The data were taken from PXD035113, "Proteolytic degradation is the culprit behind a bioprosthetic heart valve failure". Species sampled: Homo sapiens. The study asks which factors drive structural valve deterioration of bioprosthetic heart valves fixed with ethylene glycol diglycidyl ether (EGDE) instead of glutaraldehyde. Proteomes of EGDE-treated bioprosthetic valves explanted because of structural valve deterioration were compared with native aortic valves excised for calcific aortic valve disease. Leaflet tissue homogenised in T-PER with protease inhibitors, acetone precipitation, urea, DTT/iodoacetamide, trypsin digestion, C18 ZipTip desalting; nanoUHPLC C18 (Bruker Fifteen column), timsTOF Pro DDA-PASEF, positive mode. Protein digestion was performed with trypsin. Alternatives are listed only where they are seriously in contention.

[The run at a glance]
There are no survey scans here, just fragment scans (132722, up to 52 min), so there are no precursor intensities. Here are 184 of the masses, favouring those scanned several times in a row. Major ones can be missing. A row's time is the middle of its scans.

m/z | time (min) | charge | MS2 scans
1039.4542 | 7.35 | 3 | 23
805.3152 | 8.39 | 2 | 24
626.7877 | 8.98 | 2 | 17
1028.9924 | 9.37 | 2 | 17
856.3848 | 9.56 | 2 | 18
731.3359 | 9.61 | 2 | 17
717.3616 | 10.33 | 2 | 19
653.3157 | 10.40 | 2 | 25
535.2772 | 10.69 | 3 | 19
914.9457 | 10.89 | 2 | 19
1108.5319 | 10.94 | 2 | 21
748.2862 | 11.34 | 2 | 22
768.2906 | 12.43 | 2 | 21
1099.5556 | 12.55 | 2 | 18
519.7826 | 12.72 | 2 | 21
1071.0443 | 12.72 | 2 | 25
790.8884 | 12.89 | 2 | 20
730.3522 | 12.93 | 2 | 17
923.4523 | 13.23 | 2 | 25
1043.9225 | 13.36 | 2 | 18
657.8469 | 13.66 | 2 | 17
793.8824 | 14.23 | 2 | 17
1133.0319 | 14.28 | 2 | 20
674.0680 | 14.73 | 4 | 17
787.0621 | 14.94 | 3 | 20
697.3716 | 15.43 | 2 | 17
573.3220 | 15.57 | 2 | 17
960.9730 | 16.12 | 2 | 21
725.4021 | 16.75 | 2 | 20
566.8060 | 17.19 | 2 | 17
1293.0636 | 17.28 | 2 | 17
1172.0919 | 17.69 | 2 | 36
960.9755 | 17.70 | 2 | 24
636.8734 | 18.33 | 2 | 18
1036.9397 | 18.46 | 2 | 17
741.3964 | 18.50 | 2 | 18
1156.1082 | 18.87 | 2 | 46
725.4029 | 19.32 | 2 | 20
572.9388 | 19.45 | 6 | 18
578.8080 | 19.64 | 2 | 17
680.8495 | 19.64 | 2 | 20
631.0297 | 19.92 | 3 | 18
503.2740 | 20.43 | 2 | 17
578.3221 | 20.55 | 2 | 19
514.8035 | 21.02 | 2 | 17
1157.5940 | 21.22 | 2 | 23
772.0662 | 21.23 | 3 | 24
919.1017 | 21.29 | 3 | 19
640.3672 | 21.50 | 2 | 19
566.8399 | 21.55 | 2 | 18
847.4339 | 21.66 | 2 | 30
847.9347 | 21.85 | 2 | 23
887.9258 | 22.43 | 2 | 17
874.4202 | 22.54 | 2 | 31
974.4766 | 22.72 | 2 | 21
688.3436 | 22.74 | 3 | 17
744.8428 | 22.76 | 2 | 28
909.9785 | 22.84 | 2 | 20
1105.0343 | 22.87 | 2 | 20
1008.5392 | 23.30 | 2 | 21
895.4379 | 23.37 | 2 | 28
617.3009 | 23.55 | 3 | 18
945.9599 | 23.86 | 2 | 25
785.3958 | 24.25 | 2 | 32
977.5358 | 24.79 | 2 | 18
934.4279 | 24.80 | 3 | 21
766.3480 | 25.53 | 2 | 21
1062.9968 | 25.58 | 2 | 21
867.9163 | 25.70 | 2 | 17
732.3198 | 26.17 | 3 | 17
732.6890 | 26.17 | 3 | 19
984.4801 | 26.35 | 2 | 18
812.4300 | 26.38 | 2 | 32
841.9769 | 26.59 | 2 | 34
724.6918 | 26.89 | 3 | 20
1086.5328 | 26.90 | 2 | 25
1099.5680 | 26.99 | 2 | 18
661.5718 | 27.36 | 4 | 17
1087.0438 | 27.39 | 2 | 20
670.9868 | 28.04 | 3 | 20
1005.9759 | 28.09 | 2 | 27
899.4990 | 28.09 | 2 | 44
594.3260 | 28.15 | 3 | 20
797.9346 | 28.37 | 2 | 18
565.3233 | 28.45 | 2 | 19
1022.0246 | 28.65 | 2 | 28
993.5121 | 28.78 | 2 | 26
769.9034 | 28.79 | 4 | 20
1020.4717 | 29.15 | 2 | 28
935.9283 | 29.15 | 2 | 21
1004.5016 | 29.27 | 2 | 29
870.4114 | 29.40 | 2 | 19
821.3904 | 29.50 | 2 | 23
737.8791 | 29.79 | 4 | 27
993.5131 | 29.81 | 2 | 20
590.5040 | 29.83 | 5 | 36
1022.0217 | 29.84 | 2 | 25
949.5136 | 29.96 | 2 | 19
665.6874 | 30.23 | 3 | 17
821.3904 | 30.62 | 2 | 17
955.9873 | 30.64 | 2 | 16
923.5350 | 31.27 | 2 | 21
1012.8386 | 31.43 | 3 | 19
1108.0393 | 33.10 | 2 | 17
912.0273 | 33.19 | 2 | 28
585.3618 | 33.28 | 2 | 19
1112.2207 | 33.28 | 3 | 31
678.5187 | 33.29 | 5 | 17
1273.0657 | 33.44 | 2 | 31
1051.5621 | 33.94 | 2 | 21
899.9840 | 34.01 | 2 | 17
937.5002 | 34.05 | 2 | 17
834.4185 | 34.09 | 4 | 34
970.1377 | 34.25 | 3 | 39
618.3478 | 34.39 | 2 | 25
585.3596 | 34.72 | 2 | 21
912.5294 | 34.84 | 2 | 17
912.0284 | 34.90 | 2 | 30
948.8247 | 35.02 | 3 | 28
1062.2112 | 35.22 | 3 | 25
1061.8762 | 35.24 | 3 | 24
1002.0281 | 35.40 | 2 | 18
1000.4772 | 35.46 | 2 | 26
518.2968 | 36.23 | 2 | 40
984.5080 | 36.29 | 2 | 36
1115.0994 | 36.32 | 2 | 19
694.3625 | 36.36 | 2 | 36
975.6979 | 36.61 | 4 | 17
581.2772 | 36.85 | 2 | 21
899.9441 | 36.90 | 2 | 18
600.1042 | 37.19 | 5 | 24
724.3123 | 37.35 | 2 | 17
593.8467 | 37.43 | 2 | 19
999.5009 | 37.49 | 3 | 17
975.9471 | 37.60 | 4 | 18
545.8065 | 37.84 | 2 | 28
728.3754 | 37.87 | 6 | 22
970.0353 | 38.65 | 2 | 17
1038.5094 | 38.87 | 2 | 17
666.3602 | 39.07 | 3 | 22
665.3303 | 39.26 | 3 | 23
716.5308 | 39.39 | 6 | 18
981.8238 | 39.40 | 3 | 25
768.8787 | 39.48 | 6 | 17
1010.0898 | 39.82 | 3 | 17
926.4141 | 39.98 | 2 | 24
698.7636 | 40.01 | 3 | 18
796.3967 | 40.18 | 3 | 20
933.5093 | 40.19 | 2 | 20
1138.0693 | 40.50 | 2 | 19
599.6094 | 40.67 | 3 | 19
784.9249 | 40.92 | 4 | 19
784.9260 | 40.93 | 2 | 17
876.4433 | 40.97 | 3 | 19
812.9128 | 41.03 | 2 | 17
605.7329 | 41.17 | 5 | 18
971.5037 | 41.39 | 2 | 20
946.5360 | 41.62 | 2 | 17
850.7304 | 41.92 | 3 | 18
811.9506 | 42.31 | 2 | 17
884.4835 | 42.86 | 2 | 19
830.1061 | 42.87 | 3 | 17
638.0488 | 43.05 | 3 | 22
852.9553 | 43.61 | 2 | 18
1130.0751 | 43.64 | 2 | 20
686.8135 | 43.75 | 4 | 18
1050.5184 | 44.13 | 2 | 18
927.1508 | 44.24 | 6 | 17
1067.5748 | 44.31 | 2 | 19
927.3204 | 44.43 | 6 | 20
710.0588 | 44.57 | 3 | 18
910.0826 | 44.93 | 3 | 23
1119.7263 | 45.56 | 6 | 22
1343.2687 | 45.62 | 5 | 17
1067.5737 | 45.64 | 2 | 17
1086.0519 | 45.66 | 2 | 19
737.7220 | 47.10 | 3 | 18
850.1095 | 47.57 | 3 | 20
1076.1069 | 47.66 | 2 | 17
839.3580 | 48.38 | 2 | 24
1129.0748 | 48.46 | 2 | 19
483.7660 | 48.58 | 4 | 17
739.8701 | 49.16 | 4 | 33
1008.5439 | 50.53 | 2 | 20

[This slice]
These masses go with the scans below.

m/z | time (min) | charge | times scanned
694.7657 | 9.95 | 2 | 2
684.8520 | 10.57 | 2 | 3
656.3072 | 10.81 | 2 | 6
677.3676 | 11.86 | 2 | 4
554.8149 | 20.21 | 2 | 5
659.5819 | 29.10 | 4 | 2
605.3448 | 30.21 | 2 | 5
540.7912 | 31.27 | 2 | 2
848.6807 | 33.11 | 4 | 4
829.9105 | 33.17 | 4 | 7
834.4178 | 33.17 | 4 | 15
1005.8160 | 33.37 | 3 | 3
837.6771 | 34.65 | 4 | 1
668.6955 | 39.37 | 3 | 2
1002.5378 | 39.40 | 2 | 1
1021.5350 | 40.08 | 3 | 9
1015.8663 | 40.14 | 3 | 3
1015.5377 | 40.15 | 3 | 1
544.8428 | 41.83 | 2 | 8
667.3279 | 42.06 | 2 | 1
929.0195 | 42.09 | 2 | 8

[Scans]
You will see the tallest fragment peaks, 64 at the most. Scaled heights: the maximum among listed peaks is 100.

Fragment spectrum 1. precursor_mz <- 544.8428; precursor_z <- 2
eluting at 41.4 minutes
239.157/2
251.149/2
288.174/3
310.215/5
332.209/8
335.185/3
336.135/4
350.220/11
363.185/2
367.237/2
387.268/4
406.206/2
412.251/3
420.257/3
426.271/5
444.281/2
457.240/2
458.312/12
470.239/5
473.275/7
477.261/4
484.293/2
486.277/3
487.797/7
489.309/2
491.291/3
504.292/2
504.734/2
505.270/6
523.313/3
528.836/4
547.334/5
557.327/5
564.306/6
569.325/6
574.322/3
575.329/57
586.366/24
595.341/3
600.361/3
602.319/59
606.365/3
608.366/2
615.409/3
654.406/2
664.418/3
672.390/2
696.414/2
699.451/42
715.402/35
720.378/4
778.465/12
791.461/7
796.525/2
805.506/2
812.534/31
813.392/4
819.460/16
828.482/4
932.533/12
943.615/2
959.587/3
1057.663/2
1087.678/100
Annotation:
internal LVP: 310.215
y6²⁺: 350.220
b4: 489.309
b5: 586.366
y5: 600.361
y6: 699.451
b6: 715.402
y7: 812.534
Proposed sequence: YLLVPEKVK
Probability correct: 85%
Probable second peptide in the scan: HLVPGAPFLLQALVR/3 at m/z 544.33, with b2 251.149, y4 458.312, b5 504.292, b6 575.329, b7 672.390, b8 819.460, b9 932.533

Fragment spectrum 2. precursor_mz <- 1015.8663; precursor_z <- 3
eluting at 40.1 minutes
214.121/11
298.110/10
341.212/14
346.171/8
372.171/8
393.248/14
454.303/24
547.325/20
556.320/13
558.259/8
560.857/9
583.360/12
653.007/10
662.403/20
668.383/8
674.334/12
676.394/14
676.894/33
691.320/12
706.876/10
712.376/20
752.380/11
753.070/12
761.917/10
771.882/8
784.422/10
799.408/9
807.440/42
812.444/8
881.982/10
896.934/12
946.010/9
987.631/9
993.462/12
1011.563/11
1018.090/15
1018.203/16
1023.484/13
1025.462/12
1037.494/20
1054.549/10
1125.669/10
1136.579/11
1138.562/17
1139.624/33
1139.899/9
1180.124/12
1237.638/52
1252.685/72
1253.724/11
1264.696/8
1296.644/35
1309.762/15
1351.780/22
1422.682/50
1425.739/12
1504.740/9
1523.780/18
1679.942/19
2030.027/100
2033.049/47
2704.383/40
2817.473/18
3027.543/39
Annotation:
b3: 341.212
y3: 393.248
b4: 454.303
y5-H2O: 547.325
b12²⁺: 676.394
b6: 712.376
b7-NH3: 752.380
y7-H2O: 807.440
y9-H2O: 1037.494
y10-H2O: 1136.579
b10: 1139.624
y24²⁺: 1296.644
b12: 1351.780
y14-H2O: 1504.740
b16: 1679.942
Proposed sequence: NIILEEGKEILVGDVGQ[Ammonia-loss]TVDDPYATFVK
Probability correct: 25%

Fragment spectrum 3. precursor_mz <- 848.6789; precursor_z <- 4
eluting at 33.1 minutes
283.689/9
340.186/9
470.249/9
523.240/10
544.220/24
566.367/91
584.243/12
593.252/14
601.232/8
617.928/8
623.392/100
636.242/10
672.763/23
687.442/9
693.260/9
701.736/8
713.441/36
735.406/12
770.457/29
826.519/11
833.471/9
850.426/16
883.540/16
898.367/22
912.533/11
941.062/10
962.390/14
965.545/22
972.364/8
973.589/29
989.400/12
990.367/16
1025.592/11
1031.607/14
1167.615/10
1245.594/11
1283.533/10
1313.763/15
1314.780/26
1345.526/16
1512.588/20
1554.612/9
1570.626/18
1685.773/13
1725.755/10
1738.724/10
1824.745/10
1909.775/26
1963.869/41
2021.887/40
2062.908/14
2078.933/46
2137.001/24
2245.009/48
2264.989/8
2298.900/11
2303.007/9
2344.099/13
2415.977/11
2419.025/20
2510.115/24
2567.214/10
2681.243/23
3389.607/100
Annotation:
y5²⁺: 283.689
b9²⁺: 544.220
y5: 566.367
b11²⁺: 672.763
y6: 713.441
y7: 826.519
b15²⁺: 898.367
a8: 962.390
b8-H2O: 972.364
y8: 973.589
b8: 990.367
y12: 1313.763
b13: 1512.588
b17: 2021.887
b18: 2078.933
b21-NH3: 2303.007
Proposed sequence: SC[Carbamidomethyl]DKTHTC[Carbamidomethyl]PPC[Carbamidomethyl]PAPE[Carbamidomethyl]LLGGPSVFLFPPKPK
Probability correct: 40%

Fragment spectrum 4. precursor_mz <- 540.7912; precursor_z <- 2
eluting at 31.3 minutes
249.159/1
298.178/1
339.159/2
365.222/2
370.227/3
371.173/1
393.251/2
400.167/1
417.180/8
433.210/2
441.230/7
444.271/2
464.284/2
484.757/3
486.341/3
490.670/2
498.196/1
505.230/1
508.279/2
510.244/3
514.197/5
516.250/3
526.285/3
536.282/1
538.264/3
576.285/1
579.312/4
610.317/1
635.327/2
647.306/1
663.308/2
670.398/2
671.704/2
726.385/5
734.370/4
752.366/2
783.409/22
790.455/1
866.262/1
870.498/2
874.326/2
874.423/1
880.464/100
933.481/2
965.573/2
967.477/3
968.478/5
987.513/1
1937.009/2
Annotation:
b3: 298.178
y3: 365.222
internal PGFD: 417.180
internal DVFA: 433.210
y4: 464.284
internal PGFDV: 516.250
y5: 579.312
y6: 726.385
y7: 783.409
y8: 880.464
y9: 967.477
Proposed sequence: ISPGFDVFAK
Probability correct: 99%

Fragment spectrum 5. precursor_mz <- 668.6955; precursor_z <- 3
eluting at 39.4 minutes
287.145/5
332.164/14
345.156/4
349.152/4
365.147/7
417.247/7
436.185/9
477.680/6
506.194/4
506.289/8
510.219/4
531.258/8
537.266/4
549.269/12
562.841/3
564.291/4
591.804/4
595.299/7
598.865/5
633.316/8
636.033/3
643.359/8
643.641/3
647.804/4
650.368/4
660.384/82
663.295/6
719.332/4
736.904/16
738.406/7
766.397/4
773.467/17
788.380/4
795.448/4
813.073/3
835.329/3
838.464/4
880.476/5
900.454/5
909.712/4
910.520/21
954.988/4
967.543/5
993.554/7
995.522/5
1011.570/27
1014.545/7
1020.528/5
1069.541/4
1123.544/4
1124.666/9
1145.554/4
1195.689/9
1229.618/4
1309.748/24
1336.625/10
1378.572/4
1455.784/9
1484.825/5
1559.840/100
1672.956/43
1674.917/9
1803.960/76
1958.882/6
Annotation:
b3: 332.164
internal YNA: 349.152
internal SYN: 365.147
internal SYNA: 436.185
y9²⁺: 506.289
y10²⁺: 562.841
y6-NH3: 643.359
y6: 660.384
y13²⁺: 736.904
y7: 773.467
y8: 910.520
y9-H2O: 993.554
y9: 1011.570
y10: 1124.666
y11: 1195.689
y12: 1309.748
y13-NH3: 1455.784
y14: 1559.840
y16: 1803.960
Proposed sequence: SLMLSYNAITHLPAGIFR
Probability correct: 99%

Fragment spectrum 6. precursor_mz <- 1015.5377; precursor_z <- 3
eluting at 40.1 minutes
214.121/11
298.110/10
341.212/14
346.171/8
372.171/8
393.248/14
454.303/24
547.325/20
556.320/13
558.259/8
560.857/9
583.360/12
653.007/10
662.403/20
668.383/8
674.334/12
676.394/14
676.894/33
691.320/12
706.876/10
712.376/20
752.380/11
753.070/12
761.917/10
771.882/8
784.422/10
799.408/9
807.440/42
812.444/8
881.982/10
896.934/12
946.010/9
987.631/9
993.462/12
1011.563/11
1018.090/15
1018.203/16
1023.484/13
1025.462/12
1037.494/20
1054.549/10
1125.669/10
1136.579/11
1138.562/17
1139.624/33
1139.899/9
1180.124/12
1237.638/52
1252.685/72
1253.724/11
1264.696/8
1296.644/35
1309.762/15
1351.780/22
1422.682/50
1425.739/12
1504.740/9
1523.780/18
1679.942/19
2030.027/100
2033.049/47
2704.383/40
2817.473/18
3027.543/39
Annotation:
b3: 341.212
y3: 393.248
b4: 454.303
y5: 547.325
y12-H2O²⁺: 674.334
b12²⁺: 676.394
b6: 712.376
b7-NH3: 752.380
y7: 807.440
y17²⁺: 896.934
b18-H2O²⁺: 946.010
y9: 1037.494
y10: 1136.579
b10: 1139.624
b12: 1351.780
y13: 1422.682
y14-NH3: 1504.740
b16: 1679.942
y25: 2704.383
y26: 2817.473
Proposed sequence: NIILEEGKEILVGDVGQTVDDPYAT[Dehydrated]FVK
Probability correct: 85%

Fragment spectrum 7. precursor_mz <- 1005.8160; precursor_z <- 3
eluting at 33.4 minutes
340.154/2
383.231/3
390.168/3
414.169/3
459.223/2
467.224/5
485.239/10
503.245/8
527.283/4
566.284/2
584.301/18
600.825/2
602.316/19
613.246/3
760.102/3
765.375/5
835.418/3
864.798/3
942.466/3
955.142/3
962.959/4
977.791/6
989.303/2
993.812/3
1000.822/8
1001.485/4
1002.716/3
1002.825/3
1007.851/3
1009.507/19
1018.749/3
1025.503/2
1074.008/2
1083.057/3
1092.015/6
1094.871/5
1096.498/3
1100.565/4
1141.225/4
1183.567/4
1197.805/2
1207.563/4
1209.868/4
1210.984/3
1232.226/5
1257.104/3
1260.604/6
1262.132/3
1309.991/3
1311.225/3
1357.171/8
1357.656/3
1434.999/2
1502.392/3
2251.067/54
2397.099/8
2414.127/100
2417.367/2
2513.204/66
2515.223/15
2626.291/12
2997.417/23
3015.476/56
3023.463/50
Annotation:
b4: 390.168
internal PGQSP: 467.224
b5-H2O: 485.239
b5: 503.245
y9²⁺: 527.283
b6-H2O: 584.301
y10²⁺: 600.825
b6: 602.316
b7: 765.375
y18-NH3²⁺: 1074.008
y20²⁺: 1207.563
y21²⁺: 1257.104
y23²⁺: 1357.171
y19: 2251.067
y20-NH3: 2397.099
y20: 2414.127
y21: 2513.204
y22: 2626.291
Proposed sequence: SSQSLVYSDGNTYLNWFQQRPGQSPR
Probability correct: 90%

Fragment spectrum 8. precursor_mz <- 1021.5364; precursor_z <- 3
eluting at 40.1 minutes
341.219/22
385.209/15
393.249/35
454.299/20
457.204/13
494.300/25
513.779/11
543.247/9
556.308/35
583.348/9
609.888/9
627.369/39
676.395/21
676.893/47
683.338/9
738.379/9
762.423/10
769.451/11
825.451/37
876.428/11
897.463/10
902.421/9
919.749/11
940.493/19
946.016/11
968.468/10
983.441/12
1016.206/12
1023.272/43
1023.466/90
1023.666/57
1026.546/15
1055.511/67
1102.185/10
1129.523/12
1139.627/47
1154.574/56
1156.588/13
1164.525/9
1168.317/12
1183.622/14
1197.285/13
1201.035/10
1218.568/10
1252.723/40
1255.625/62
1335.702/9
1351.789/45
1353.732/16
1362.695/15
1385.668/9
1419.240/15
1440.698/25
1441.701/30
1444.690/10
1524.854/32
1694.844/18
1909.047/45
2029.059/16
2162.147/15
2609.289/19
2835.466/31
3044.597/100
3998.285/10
Relative to scan 6, the neutral mass is about 18.00 Da heavier. Shared peaks include that scan's b3, b4, b10, b12, b12²⁺ and y3. Moved by the same mass: that scan's y7 to 825.451, y9 to 1055.511, y10 to 1154.574, y13 to 1440.698, y26 to 2835.466.
Annotation:
b3: 341.219
internal LVGD: 385.209
y3: 393.249
b4: 454.299
y4: 494.300
b9²⁺: 513.779
b5: 583.348
b12²⁺: 676.395
y12-H2O²⁺: 683.338
b14²⁺: 762.423
y7: 825.451
y8: 940.493
b18-H2O²⁺: 946.016
b9: 1026.546
y9: 1055.511
b10: 1139.627
y10: 1154.574
b11: 1252.723
y11: 1255.625
b25²⁺: 1335.702
b12: 1351.789
y13: 1440.698
y13 iso1: 1441.701
b18: 1909.047
y24: 2609.289
y26: 2835.466
Proposed sequence: NIILEEGKEILVGDVGQTVDDPYATFVK
Probability correct: 99%

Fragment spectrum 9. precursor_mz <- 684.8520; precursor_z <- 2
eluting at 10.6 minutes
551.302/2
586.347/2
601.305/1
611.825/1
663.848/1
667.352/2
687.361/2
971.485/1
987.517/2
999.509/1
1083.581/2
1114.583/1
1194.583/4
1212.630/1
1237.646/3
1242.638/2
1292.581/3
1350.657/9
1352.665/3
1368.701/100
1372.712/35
Annotation:
y8: 987.517
y9-NH3: 1083.581
b10: 1194.583
y10: 1237.646
prec: 1368.701
Proposed sequence: MHLYGLHEGRR
Probability correct: 90%

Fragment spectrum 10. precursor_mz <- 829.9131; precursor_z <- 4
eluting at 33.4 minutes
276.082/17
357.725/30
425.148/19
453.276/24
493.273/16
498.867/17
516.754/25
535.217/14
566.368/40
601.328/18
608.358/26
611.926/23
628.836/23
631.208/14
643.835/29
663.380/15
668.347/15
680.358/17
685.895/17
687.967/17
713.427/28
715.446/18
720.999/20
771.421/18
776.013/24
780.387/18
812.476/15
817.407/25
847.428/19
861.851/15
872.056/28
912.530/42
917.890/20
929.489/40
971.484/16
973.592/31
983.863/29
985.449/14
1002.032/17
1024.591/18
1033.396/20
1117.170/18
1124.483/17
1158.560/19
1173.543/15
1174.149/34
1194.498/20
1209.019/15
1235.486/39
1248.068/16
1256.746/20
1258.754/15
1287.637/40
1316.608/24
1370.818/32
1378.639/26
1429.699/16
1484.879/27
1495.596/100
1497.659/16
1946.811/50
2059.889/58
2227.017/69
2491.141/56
Annotation:
internal PELL: 453.276
b13³⁺: 498.867
b9²⁺: 535.217
y5: 566.368
y17³⁺: 608.358
b16³⁺: 611.926
y13²⁺: 685.895
y6: 713.427
y8: 973.592
y11: 1256.746
b21-H2O: 2227.017
b23: 2491.141
Proposed sequence: SC[Carbamidomethyl]DKT[Dehydrated]HTC[Carbamidomethyl]PPC[Carbamidomethyl]PAPELLGGPSVFLFPPKPK
Probability correct: 10%
Alternative assignments: SC[Carbamidomethyl]DKTHT[Dehydrated]C[Carbamidomethyl]PPC[Carbamidomethyl]PAPELLGGPSVFLFPPKPK (10%); S[Dehydrated]C[Carbamidomethyl]DKTHTC[Carbamidomethyl]PPC[Carbamidomethyl]PAPELLGGPSVFLFPPKPK (10%); SC[Carbamidomethyl]D[Dehydrated]KTHTC[Carbamidomethyl]PPC[Carbamidomethyl]PAPELLGGPSVFLFPPKPK (5%)
The site of the modification is ambiguous.

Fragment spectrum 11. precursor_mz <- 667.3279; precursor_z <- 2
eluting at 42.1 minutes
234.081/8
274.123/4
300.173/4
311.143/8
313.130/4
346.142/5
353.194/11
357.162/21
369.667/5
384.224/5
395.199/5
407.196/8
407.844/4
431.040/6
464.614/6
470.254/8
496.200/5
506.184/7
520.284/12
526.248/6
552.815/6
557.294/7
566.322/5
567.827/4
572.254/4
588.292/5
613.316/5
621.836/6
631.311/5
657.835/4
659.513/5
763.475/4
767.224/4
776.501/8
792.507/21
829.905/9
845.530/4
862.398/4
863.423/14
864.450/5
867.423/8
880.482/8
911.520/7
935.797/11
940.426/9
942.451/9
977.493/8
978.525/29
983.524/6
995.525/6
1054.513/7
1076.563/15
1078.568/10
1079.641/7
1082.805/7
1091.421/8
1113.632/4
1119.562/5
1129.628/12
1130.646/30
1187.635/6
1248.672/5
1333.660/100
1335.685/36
Annotation:
b3: 357.162
y3: 407.196
y4: 520.284
y5-H2O: 631.311
y8: 977.493
y9: 1076.563
Proposed sequence: PC[Carbamidomethyl]VISQEIMEK
Probability correct: 65%

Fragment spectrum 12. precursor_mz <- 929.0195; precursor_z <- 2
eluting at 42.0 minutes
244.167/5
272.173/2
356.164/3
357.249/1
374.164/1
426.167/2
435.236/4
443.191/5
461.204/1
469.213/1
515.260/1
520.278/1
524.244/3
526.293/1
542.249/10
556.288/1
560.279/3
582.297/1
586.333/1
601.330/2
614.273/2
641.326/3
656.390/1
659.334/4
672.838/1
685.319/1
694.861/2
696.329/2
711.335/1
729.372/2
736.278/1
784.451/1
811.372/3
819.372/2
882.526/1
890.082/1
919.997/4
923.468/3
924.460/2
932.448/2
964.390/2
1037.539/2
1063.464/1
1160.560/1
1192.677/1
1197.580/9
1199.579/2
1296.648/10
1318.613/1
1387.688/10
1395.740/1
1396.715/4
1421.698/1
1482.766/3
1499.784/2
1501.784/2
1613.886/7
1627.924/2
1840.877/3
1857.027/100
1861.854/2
Annotation:
y2: 244.167
y3: 357.249
b12²⁺: 601.330
y6: 656.390
prec-H2O²⁺: 919.997
b14: 1387.688
b15-H2O: 1482.766
b16: 1613.886
y15: 1627.924
prec: 1857.027
Proposed sequence: ASASSTNLKDILADLIPK
Probability correct: 45%

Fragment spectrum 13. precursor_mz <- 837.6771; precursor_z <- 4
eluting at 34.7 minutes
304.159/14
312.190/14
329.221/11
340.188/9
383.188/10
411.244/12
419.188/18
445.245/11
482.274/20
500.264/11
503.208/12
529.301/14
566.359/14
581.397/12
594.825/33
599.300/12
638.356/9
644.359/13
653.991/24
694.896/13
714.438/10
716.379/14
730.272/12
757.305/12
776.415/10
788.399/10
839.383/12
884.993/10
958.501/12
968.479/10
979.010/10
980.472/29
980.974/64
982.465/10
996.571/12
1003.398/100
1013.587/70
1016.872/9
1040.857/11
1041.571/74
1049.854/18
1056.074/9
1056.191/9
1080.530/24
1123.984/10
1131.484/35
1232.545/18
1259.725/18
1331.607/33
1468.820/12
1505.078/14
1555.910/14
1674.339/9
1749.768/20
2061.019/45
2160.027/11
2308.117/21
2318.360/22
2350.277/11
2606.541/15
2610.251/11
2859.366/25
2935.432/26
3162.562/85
Annotation:
y2: 304.159
internal TPL: 312.190
internal SLK: 329.221
y3: 419.188
internal FVTP: 445.245
b5: 500.264
b10²⁺: 594.825
b11²⁺: 644.359
y17³⁺: 653.991
b12²⁺: 694.896
b16-H2O²⁺: 884.993
y17²⁺: 980.472
y17²⁺ iso1: 980.974
y8: 1003.398
b9: 1041.571
y19²⁺: 1080.530
y9: 1131.484
y10: 1232.545
y11: 1331.607
prec²⁺: 1674.339
y15: 1749.768
y18: 2061.019
y19: 2160.027
y25: 2935.432
Proposed sequence: ALDLSLKYHFVTPLTSMVVTKPEDNEDER
Probability correct: 90%

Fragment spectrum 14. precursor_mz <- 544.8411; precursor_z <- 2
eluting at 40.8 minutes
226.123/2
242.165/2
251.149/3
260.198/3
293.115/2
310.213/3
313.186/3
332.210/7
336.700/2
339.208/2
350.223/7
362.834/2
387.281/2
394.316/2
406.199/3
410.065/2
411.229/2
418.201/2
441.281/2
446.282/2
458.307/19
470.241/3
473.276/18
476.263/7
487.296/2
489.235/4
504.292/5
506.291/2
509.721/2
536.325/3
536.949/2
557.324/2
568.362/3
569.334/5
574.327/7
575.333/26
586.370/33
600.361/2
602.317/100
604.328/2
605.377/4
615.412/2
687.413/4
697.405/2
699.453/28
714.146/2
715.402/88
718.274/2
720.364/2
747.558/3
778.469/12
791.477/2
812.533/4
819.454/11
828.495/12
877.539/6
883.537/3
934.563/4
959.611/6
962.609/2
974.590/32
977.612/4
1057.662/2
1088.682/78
Same precursor as scan 1. Recurring here: that scan's b5, b6, y5, y6, y6²⁺ and y7.
Annotation:
internal LVP: 310.213
y6²⁺: 350.223
prec-NH3²⁺: 536.325
b5-H2O: 568.362
b5: 586.370
y5: 600.361
a6: 687.413
b6-H2O: 697.405
y6: 699.453
b6: 715.402
y7: 812.533
prec: 1088.682
Proposed sequence: YLLVPEKVK
Probability correct: 85%
Probable second peptide in the scan: HLVPGAPFLLQALVR/3 at m/z 544.33, with b5 504.292, b6 575.333, b8 819.454, y8 959.611

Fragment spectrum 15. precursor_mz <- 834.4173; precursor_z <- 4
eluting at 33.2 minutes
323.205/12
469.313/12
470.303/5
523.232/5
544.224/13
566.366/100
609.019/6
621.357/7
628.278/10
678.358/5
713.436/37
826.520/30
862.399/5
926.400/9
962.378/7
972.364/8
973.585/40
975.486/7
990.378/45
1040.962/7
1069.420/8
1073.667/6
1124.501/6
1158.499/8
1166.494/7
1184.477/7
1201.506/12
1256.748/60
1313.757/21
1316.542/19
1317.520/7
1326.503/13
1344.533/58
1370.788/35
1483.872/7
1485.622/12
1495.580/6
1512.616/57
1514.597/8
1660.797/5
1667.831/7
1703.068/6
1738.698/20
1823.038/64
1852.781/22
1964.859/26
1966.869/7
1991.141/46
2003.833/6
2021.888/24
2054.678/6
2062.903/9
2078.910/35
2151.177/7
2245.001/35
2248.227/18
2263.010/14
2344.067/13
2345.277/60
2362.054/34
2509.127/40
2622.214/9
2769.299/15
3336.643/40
Annotation:
y4: 469.313
internal PPC[Carbamidomethyl]PA: 523.232
b9²⁺: 544.224
y5: 566.366
y6: 713.436
y7: 826.520
b16²⁺: 926.400
a8: 962.378
b8-H2O: 972.364
y8: 973.585
b8: 990.378
b9-H2O: 1069.420
b10-H2O: 1166.494
b10: 1184.477
y11: 1256.748
y12: 1313.757
b11-H2O: 1326.503
b11: 1344.533
y13: 1370.788
y14: 1483.872
b13-NH3: 1495.580
b13: 1512.616
prec²⁺: 1667.831
b15: 1738.698
y17: 1823.038
b17: 1964.859
y19: 1991.141
b18: 2021.888
b19: 2078.910
y20: 2151.177
b21-H2O: 2245.001
y21: 2248.227
b21: 2263.010
b22-H2O: 2344.067
y22: 2345.277
b22: 2362.054
b23: 2509.127
b24: 2622.214
b25: 2769.299
Proposed sequence: SC[Carbamidomethyl]DKTHTC[Carbamidomethyl]PPC[Carbamidomethyl]PAPELLGGPSVFLFPPKPK
Probability correct: 99%

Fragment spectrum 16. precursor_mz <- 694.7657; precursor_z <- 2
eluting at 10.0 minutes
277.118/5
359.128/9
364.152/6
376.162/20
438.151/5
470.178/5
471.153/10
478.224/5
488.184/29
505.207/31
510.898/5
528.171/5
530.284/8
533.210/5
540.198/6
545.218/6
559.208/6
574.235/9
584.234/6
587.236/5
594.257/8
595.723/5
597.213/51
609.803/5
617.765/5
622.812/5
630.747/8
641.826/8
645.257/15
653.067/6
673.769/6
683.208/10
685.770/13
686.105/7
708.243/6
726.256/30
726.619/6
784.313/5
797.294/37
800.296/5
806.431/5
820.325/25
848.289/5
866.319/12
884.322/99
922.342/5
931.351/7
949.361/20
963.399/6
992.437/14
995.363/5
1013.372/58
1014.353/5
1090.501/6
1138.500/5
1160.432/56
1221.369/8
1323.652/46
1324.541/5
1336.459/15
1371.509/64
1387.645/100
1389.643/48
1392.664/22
Annotation:
b5: 505.207
y4-H2O: 533.210
b6-H2O: 574.235
prec-H2O²⁺: 685.770
y6: 797.294
y7-H2O: 866.319
y7: 884.322
Proposed sequence: ISC[Carbamidomethyl]GSSDMSC[Carbamidomethyl]ER
Probability correct: 40%

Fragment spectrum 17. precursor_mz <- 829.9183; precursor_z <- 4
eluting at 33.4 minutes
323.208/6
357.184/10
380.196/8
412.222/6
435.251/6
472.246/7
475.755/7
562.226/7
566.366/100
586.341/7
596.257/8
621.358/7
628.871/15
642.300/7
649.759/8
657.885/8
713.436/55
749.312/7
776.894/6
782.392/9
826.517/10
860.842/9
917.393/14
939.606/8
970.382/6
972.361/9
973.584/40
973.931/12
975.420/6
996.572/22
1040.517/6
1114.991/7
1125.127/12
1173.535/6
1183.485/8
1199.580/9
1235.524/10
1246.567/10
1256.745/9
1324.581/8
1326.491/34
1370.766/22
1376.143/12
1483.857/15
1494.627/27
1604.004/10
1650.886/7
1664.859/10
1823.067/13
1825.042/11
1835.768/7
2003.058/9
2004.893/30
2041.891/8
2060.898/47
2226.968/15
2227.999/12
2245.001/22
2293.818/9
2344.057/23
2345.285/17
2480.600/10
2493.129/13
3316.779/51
Annotation:
internal PPK: 323.208
y5: 566.366
internal PAPELL: 621.358
y11²⁺: 628.871
y6: 713.436
y7: 826.517
b15²⁺: 860.842
b16²⁺: 917.393
b8: 972.361
y8: 973.584
b17²⁺: 973.931
y11: 1256.745
b11: 1326.491
y13: 1370.766
b25²⁺: 1376.143
y14: 1483.857
y17: 1823.067
b19: 2060.898
b21-H2O: 2226.968
b21-NH3: 2227.999
b21: 2245.001
b22: 2344.057
y22: 2345.285
Proposed sequence: SC[Carbamidomethyl]DKT[Dehydrated]HTC[Carbamidomethyl]PPC[Carbamidomethyl]PAPELLGGPSVFLFPPKPK
Probability correct: 10%
Alternative assignments: SC[Carbamidomethyl]DKTHT[Dehydrated]C[Carbamidomethyl]PPC[Carbamidomethyl]PAPELLGGPSVFLFPPKPK (10%); S[Dehydrated]C[Carbamidomethyl]DKTHTC[Carbamidomethyl]PPC[Carbamidomethyl]PAPELLGGPSVFLFPPKPK (10%); SC[Carbamidomethyl]D[Dehydrated]KTHTC[Carbamidomethyl]PPC[Carbamidomethyl]PAPELLGGPSVFLFPPKPK (5%)
The site of the modification is ambiguous.

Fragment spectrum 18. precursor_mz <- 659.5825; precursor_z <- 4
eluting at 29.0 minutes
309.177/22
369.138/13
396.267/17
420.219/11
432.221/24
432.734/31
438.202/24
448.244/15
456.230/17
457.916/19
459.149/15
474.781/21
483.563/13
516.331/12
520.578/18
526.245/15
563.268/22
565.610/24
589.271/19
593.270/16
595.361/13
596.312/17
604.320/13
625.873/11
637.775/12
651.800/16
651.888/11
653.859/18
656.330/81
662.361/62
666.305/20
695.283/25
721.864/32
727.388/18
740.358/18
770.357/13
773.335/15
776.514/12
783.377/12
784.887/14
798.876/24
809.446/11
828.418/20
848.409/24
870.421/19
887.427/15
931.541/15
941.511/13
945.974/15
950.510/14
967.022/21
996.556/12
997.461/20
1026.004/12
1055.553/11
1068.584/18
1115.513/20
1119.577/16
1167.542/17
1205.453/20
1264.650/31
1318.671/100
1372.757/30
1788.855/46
Annotation:
y12³⁺: 457.916
b14³⁺: 483.563
b5: 526.245
b16³⁺: 565.610
y5: 656.330
b22³⁺: 783.377
y7: 828.418
y8: 941.511
b18-H2O²⁺: 945.974
y18-NH3²⁺: 967.022
b20²⁺: 1026.004
y19²⁺: 1055.553
Proposed sequence: PGSHFC[Carbamidomethyl]GGTLIHPSFVLTAAHC[Carbamidomethyl]LR
Probability correct: 65%

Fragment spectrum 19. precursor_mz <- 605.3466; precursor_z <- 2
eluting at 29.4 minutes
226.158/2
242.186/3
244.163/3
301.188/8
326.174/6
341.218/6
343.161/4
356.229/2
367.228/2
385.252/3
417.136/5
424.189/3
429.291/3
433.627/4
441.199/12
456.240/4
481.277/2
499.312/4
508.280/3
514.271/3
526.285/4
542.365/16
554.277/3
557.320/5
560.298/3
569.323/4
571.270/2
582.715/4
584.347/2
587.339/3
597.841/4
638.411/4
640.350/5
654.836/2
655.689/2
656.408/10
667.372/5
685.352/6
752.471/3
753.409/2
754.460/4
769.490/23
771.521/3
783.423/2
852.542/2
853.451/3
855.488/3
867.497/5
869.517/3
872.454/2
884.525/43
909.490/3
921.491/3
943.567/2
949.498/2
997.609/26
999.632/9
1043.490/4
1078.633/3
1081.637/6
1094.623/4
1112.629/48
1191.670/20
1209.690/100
Annotation:
internal LK: 242.186
y2: 244.163
y3: 301.188
b3: 326.174
internal LNL: 341.218
internal DLN: 343.161
internal NLK: 356.229
y7²⁺: 385.252
b4: 441.199
y9²⁺: 499.312
a5: 526.285
y5: 542.365
b5: 554.277
y6: 656.408
y7-NH3: 752.471
y7: 769.490
y8-NH3: 867.497
y8: 884.525
b8: 909.490
b9-NH3: 949.498
y9: 997.609
y10-H2O: 1094.623
y10: 1112.629
prec: 1209.690
Proposed sequence: PDIDLNLKGPK
Probability correct: 50%
Alternative assignments: PDLDLNLKGPK (50%)
These differ only by I and L, which have the same mass.

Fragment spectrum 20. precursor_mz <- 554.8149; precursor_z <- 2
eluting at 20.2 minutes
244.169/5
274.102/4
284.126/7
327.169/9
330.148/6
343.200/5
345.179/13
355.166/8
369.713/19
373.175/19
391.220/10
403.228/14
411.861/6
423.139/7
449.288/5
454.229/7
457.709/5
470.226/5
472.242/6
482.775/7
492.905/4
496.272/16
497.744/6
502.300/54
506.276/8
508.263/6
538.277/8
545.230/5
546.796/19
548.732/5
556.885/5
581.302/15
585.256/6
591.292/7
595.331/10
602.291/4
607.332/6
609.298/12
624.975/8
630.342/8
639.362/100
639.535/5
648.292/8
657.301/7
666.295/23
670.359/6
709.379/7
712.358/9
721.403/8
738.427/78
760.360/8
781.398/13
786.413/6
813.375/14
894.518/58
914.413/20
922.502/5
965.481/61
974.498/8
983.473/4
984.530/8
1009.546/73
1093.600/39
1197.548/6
Annotation:
y6²⁺: 369.713
b8²⁺: 496.272
y4: 502.300
b4: 508.263
b5: 607.332
y6-NH3: 721.403
y6: 738.427
b8-NH3: 974.498
Proposed sequence: IAWHVIRN[Deamidated]V
Probability correct: 90%

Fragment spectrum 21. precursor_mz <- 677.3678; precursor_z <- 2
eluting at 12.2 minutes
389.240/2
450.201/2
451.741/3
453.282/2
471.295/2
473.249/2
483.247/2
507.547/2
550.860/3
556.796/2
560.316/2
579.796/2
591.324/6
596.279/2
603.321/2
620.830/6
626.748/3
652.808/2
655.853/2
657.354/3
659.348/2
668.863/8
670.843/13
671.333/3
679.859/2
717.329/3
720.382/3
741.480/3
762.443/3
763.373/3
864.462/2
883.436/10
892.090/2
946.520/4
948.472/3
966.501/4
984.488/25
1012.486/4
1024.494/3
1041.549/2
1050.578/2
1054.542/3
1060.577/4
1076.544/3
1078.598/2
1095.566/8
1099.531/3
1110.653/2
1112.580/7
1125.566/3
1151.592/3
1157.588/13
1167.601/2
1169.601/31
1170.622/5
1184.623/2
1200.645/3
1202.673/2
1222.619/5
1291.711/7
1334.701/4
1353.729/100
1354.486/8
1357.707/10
Annotation:
y3: 389.240
b4-H2O: 453.282
b4: 471.295
b8²⁺: 483.247
y5: 591.324
y10²⁺: 620.830
prec-NH3²⁺: 668.863
y6: 720.382
b7: 864.462
y7: 883.436
b8-NH3: 948.472
y8: 984.488
a9: 1050.578
b9-H2O: 1060.577
b9: 1078.598
y9-H2O: 1151.592
y9: 1169.601
y10-H2O: 1222.619
prec: 1353.729
Proposed sequence: LAK[Carbamidomethyl]TYETTLEK
Probability correct: 40%
Alternative assignments: [Carbamidomethyl]-LAKTYETTLEK (15%)
The site of the modification is ambiguous.

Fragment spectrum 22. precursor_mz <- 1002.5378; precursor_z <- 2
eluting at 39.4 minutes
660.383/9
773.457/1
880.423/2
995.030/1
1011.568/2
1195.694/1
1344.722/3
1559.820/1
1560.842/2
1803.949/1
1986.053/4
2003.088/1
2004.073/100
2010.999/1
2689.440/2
Same neutral mass as scan 5, at another charge and at about the same time. The peaks in common include that scan's y6, y7, y9, y11, y14 and y16.
Annotation:
y6: 660.383
y7: 773.457
b8: 880.423
y9: 1011.568
y11: 1195.694
y14: 1559.820
y16: 1803.949
prec: 2004.073
Proposed sequence: SLMLSYNAITHLPAGIFR
Probability correct: 90%

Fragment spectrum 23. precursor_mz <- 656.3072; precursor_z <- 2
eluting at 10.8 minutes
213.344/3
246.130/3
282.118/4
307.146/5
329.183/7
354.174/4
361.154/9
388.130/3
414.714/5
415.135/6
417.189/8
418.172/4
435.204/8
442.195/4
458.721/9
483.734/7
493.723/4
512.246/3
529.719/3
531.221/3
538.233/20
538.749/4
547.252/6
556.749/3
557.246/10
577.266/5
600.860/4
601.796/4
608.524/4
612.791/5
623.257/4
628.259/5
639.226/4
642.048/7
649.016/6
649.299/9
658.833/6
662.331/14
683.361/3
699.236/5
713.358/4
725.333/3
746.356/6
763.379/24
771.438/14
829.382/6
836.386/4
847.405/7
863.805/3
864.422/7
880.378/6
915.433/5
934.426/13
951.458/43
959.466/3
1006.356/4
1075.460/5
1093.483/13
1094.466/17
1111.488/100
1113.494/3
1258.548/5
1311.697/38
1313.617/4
Annotation:
y2: 307.146
internal TNI: 329.183
b3: 361.154
y3-NH3: 418.172
y3: 435.204
b5-H2O: 531.221
y10²⁺: 612.791
y5: 662.331
y6-NH3: 746.356
y6: 763.379
y7-NH3: 847.405
y7: 864.422
y8-NH3: 934.426
y8: 951.458
y9-H2O: 1093.483
y9-NH3: 1094.466
y9: 1111.488
Proposed sequence: SIC[Carbamidomethyl]STTNIQC[Carbamidomethyl]K
Probability correct: 99%

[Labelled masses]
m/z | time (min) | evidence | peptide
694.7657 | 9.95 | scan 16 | ISC[Carbamidomethyl]GSSDMSC[Carbamidomethyl]ER (only a guess)
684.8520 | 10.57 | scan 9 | MHLYGLHEGRR
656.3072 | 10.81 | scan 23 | SIC[Carbamidomethyl]STTNIQC[Carbamidomethyl]K
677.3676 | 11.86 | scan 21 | LAK[Carbamidomethyl]TYETTLEK (only a guess)
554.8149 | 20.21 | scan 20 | IAWHVIRN[Deamidated]V
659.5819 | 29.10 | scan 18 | PGSHFC[Carbamidomethyl]GGTLIHPSFVLTAAHC[Carbamidomethyl]LR (uncertain)
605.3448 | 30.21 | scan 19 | PDIDLNLKGPK (I or L uncertain)
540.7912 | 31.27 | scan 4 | ISPGFDVFAK
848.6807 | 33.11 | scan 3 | SC[Carbamidomethyl]DKTHTC[Carbamidomethyl]PPC[Carbamidomethyl]PAPE[Carbamidomethyl]LLGGPSVFLFPPKPK (only a guess)
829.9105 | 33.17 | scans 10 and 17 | SC[Carbamidomethyl]DKT[Dehydrated]HTC[Carbamidomethyl]PPC[Carbamidomethyl]PAPELLGGPSVFLFPPKPK (only a guess)
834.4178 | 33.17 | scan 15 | SC[Carbamidomethyl]DKTHTC[Carbamidomethyl]PPC[Carbamidomethyl]PAPELLGGPSVFLFPPKPK
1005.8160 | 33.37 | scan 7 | SSQSLVYSDGNTYLNWFQQRPGQSPR
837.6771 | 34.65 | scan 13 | ALDLSLKYHFVTPLTSMVVTKPEDNEDER
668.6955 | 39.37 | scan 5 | SLMLSYNAITHLPAGIFR
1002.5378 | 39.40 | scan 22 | SLMLSYNAITHLPAGIFR
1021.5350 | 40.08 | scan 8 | NIILEEGKEILVGDVGQTVDDPYATFVK
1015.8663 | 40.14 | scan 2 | NIILEEGKEILVGDVGQ[Ammonia-loss]TVDDPYATFVK (only a guess)
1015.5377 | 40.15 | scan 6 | NIILEEGKEILVGDVGQTVDDPYAT[Dehydrated]FVK
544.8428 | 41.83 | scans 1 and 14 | YLLVPEKVK
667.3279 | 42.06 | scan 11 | PC[Carbamidomethyl]VISQEIMEK (uncertain)
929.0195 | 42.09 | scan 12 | ASASSTNLKDILADLIPK (only a guess)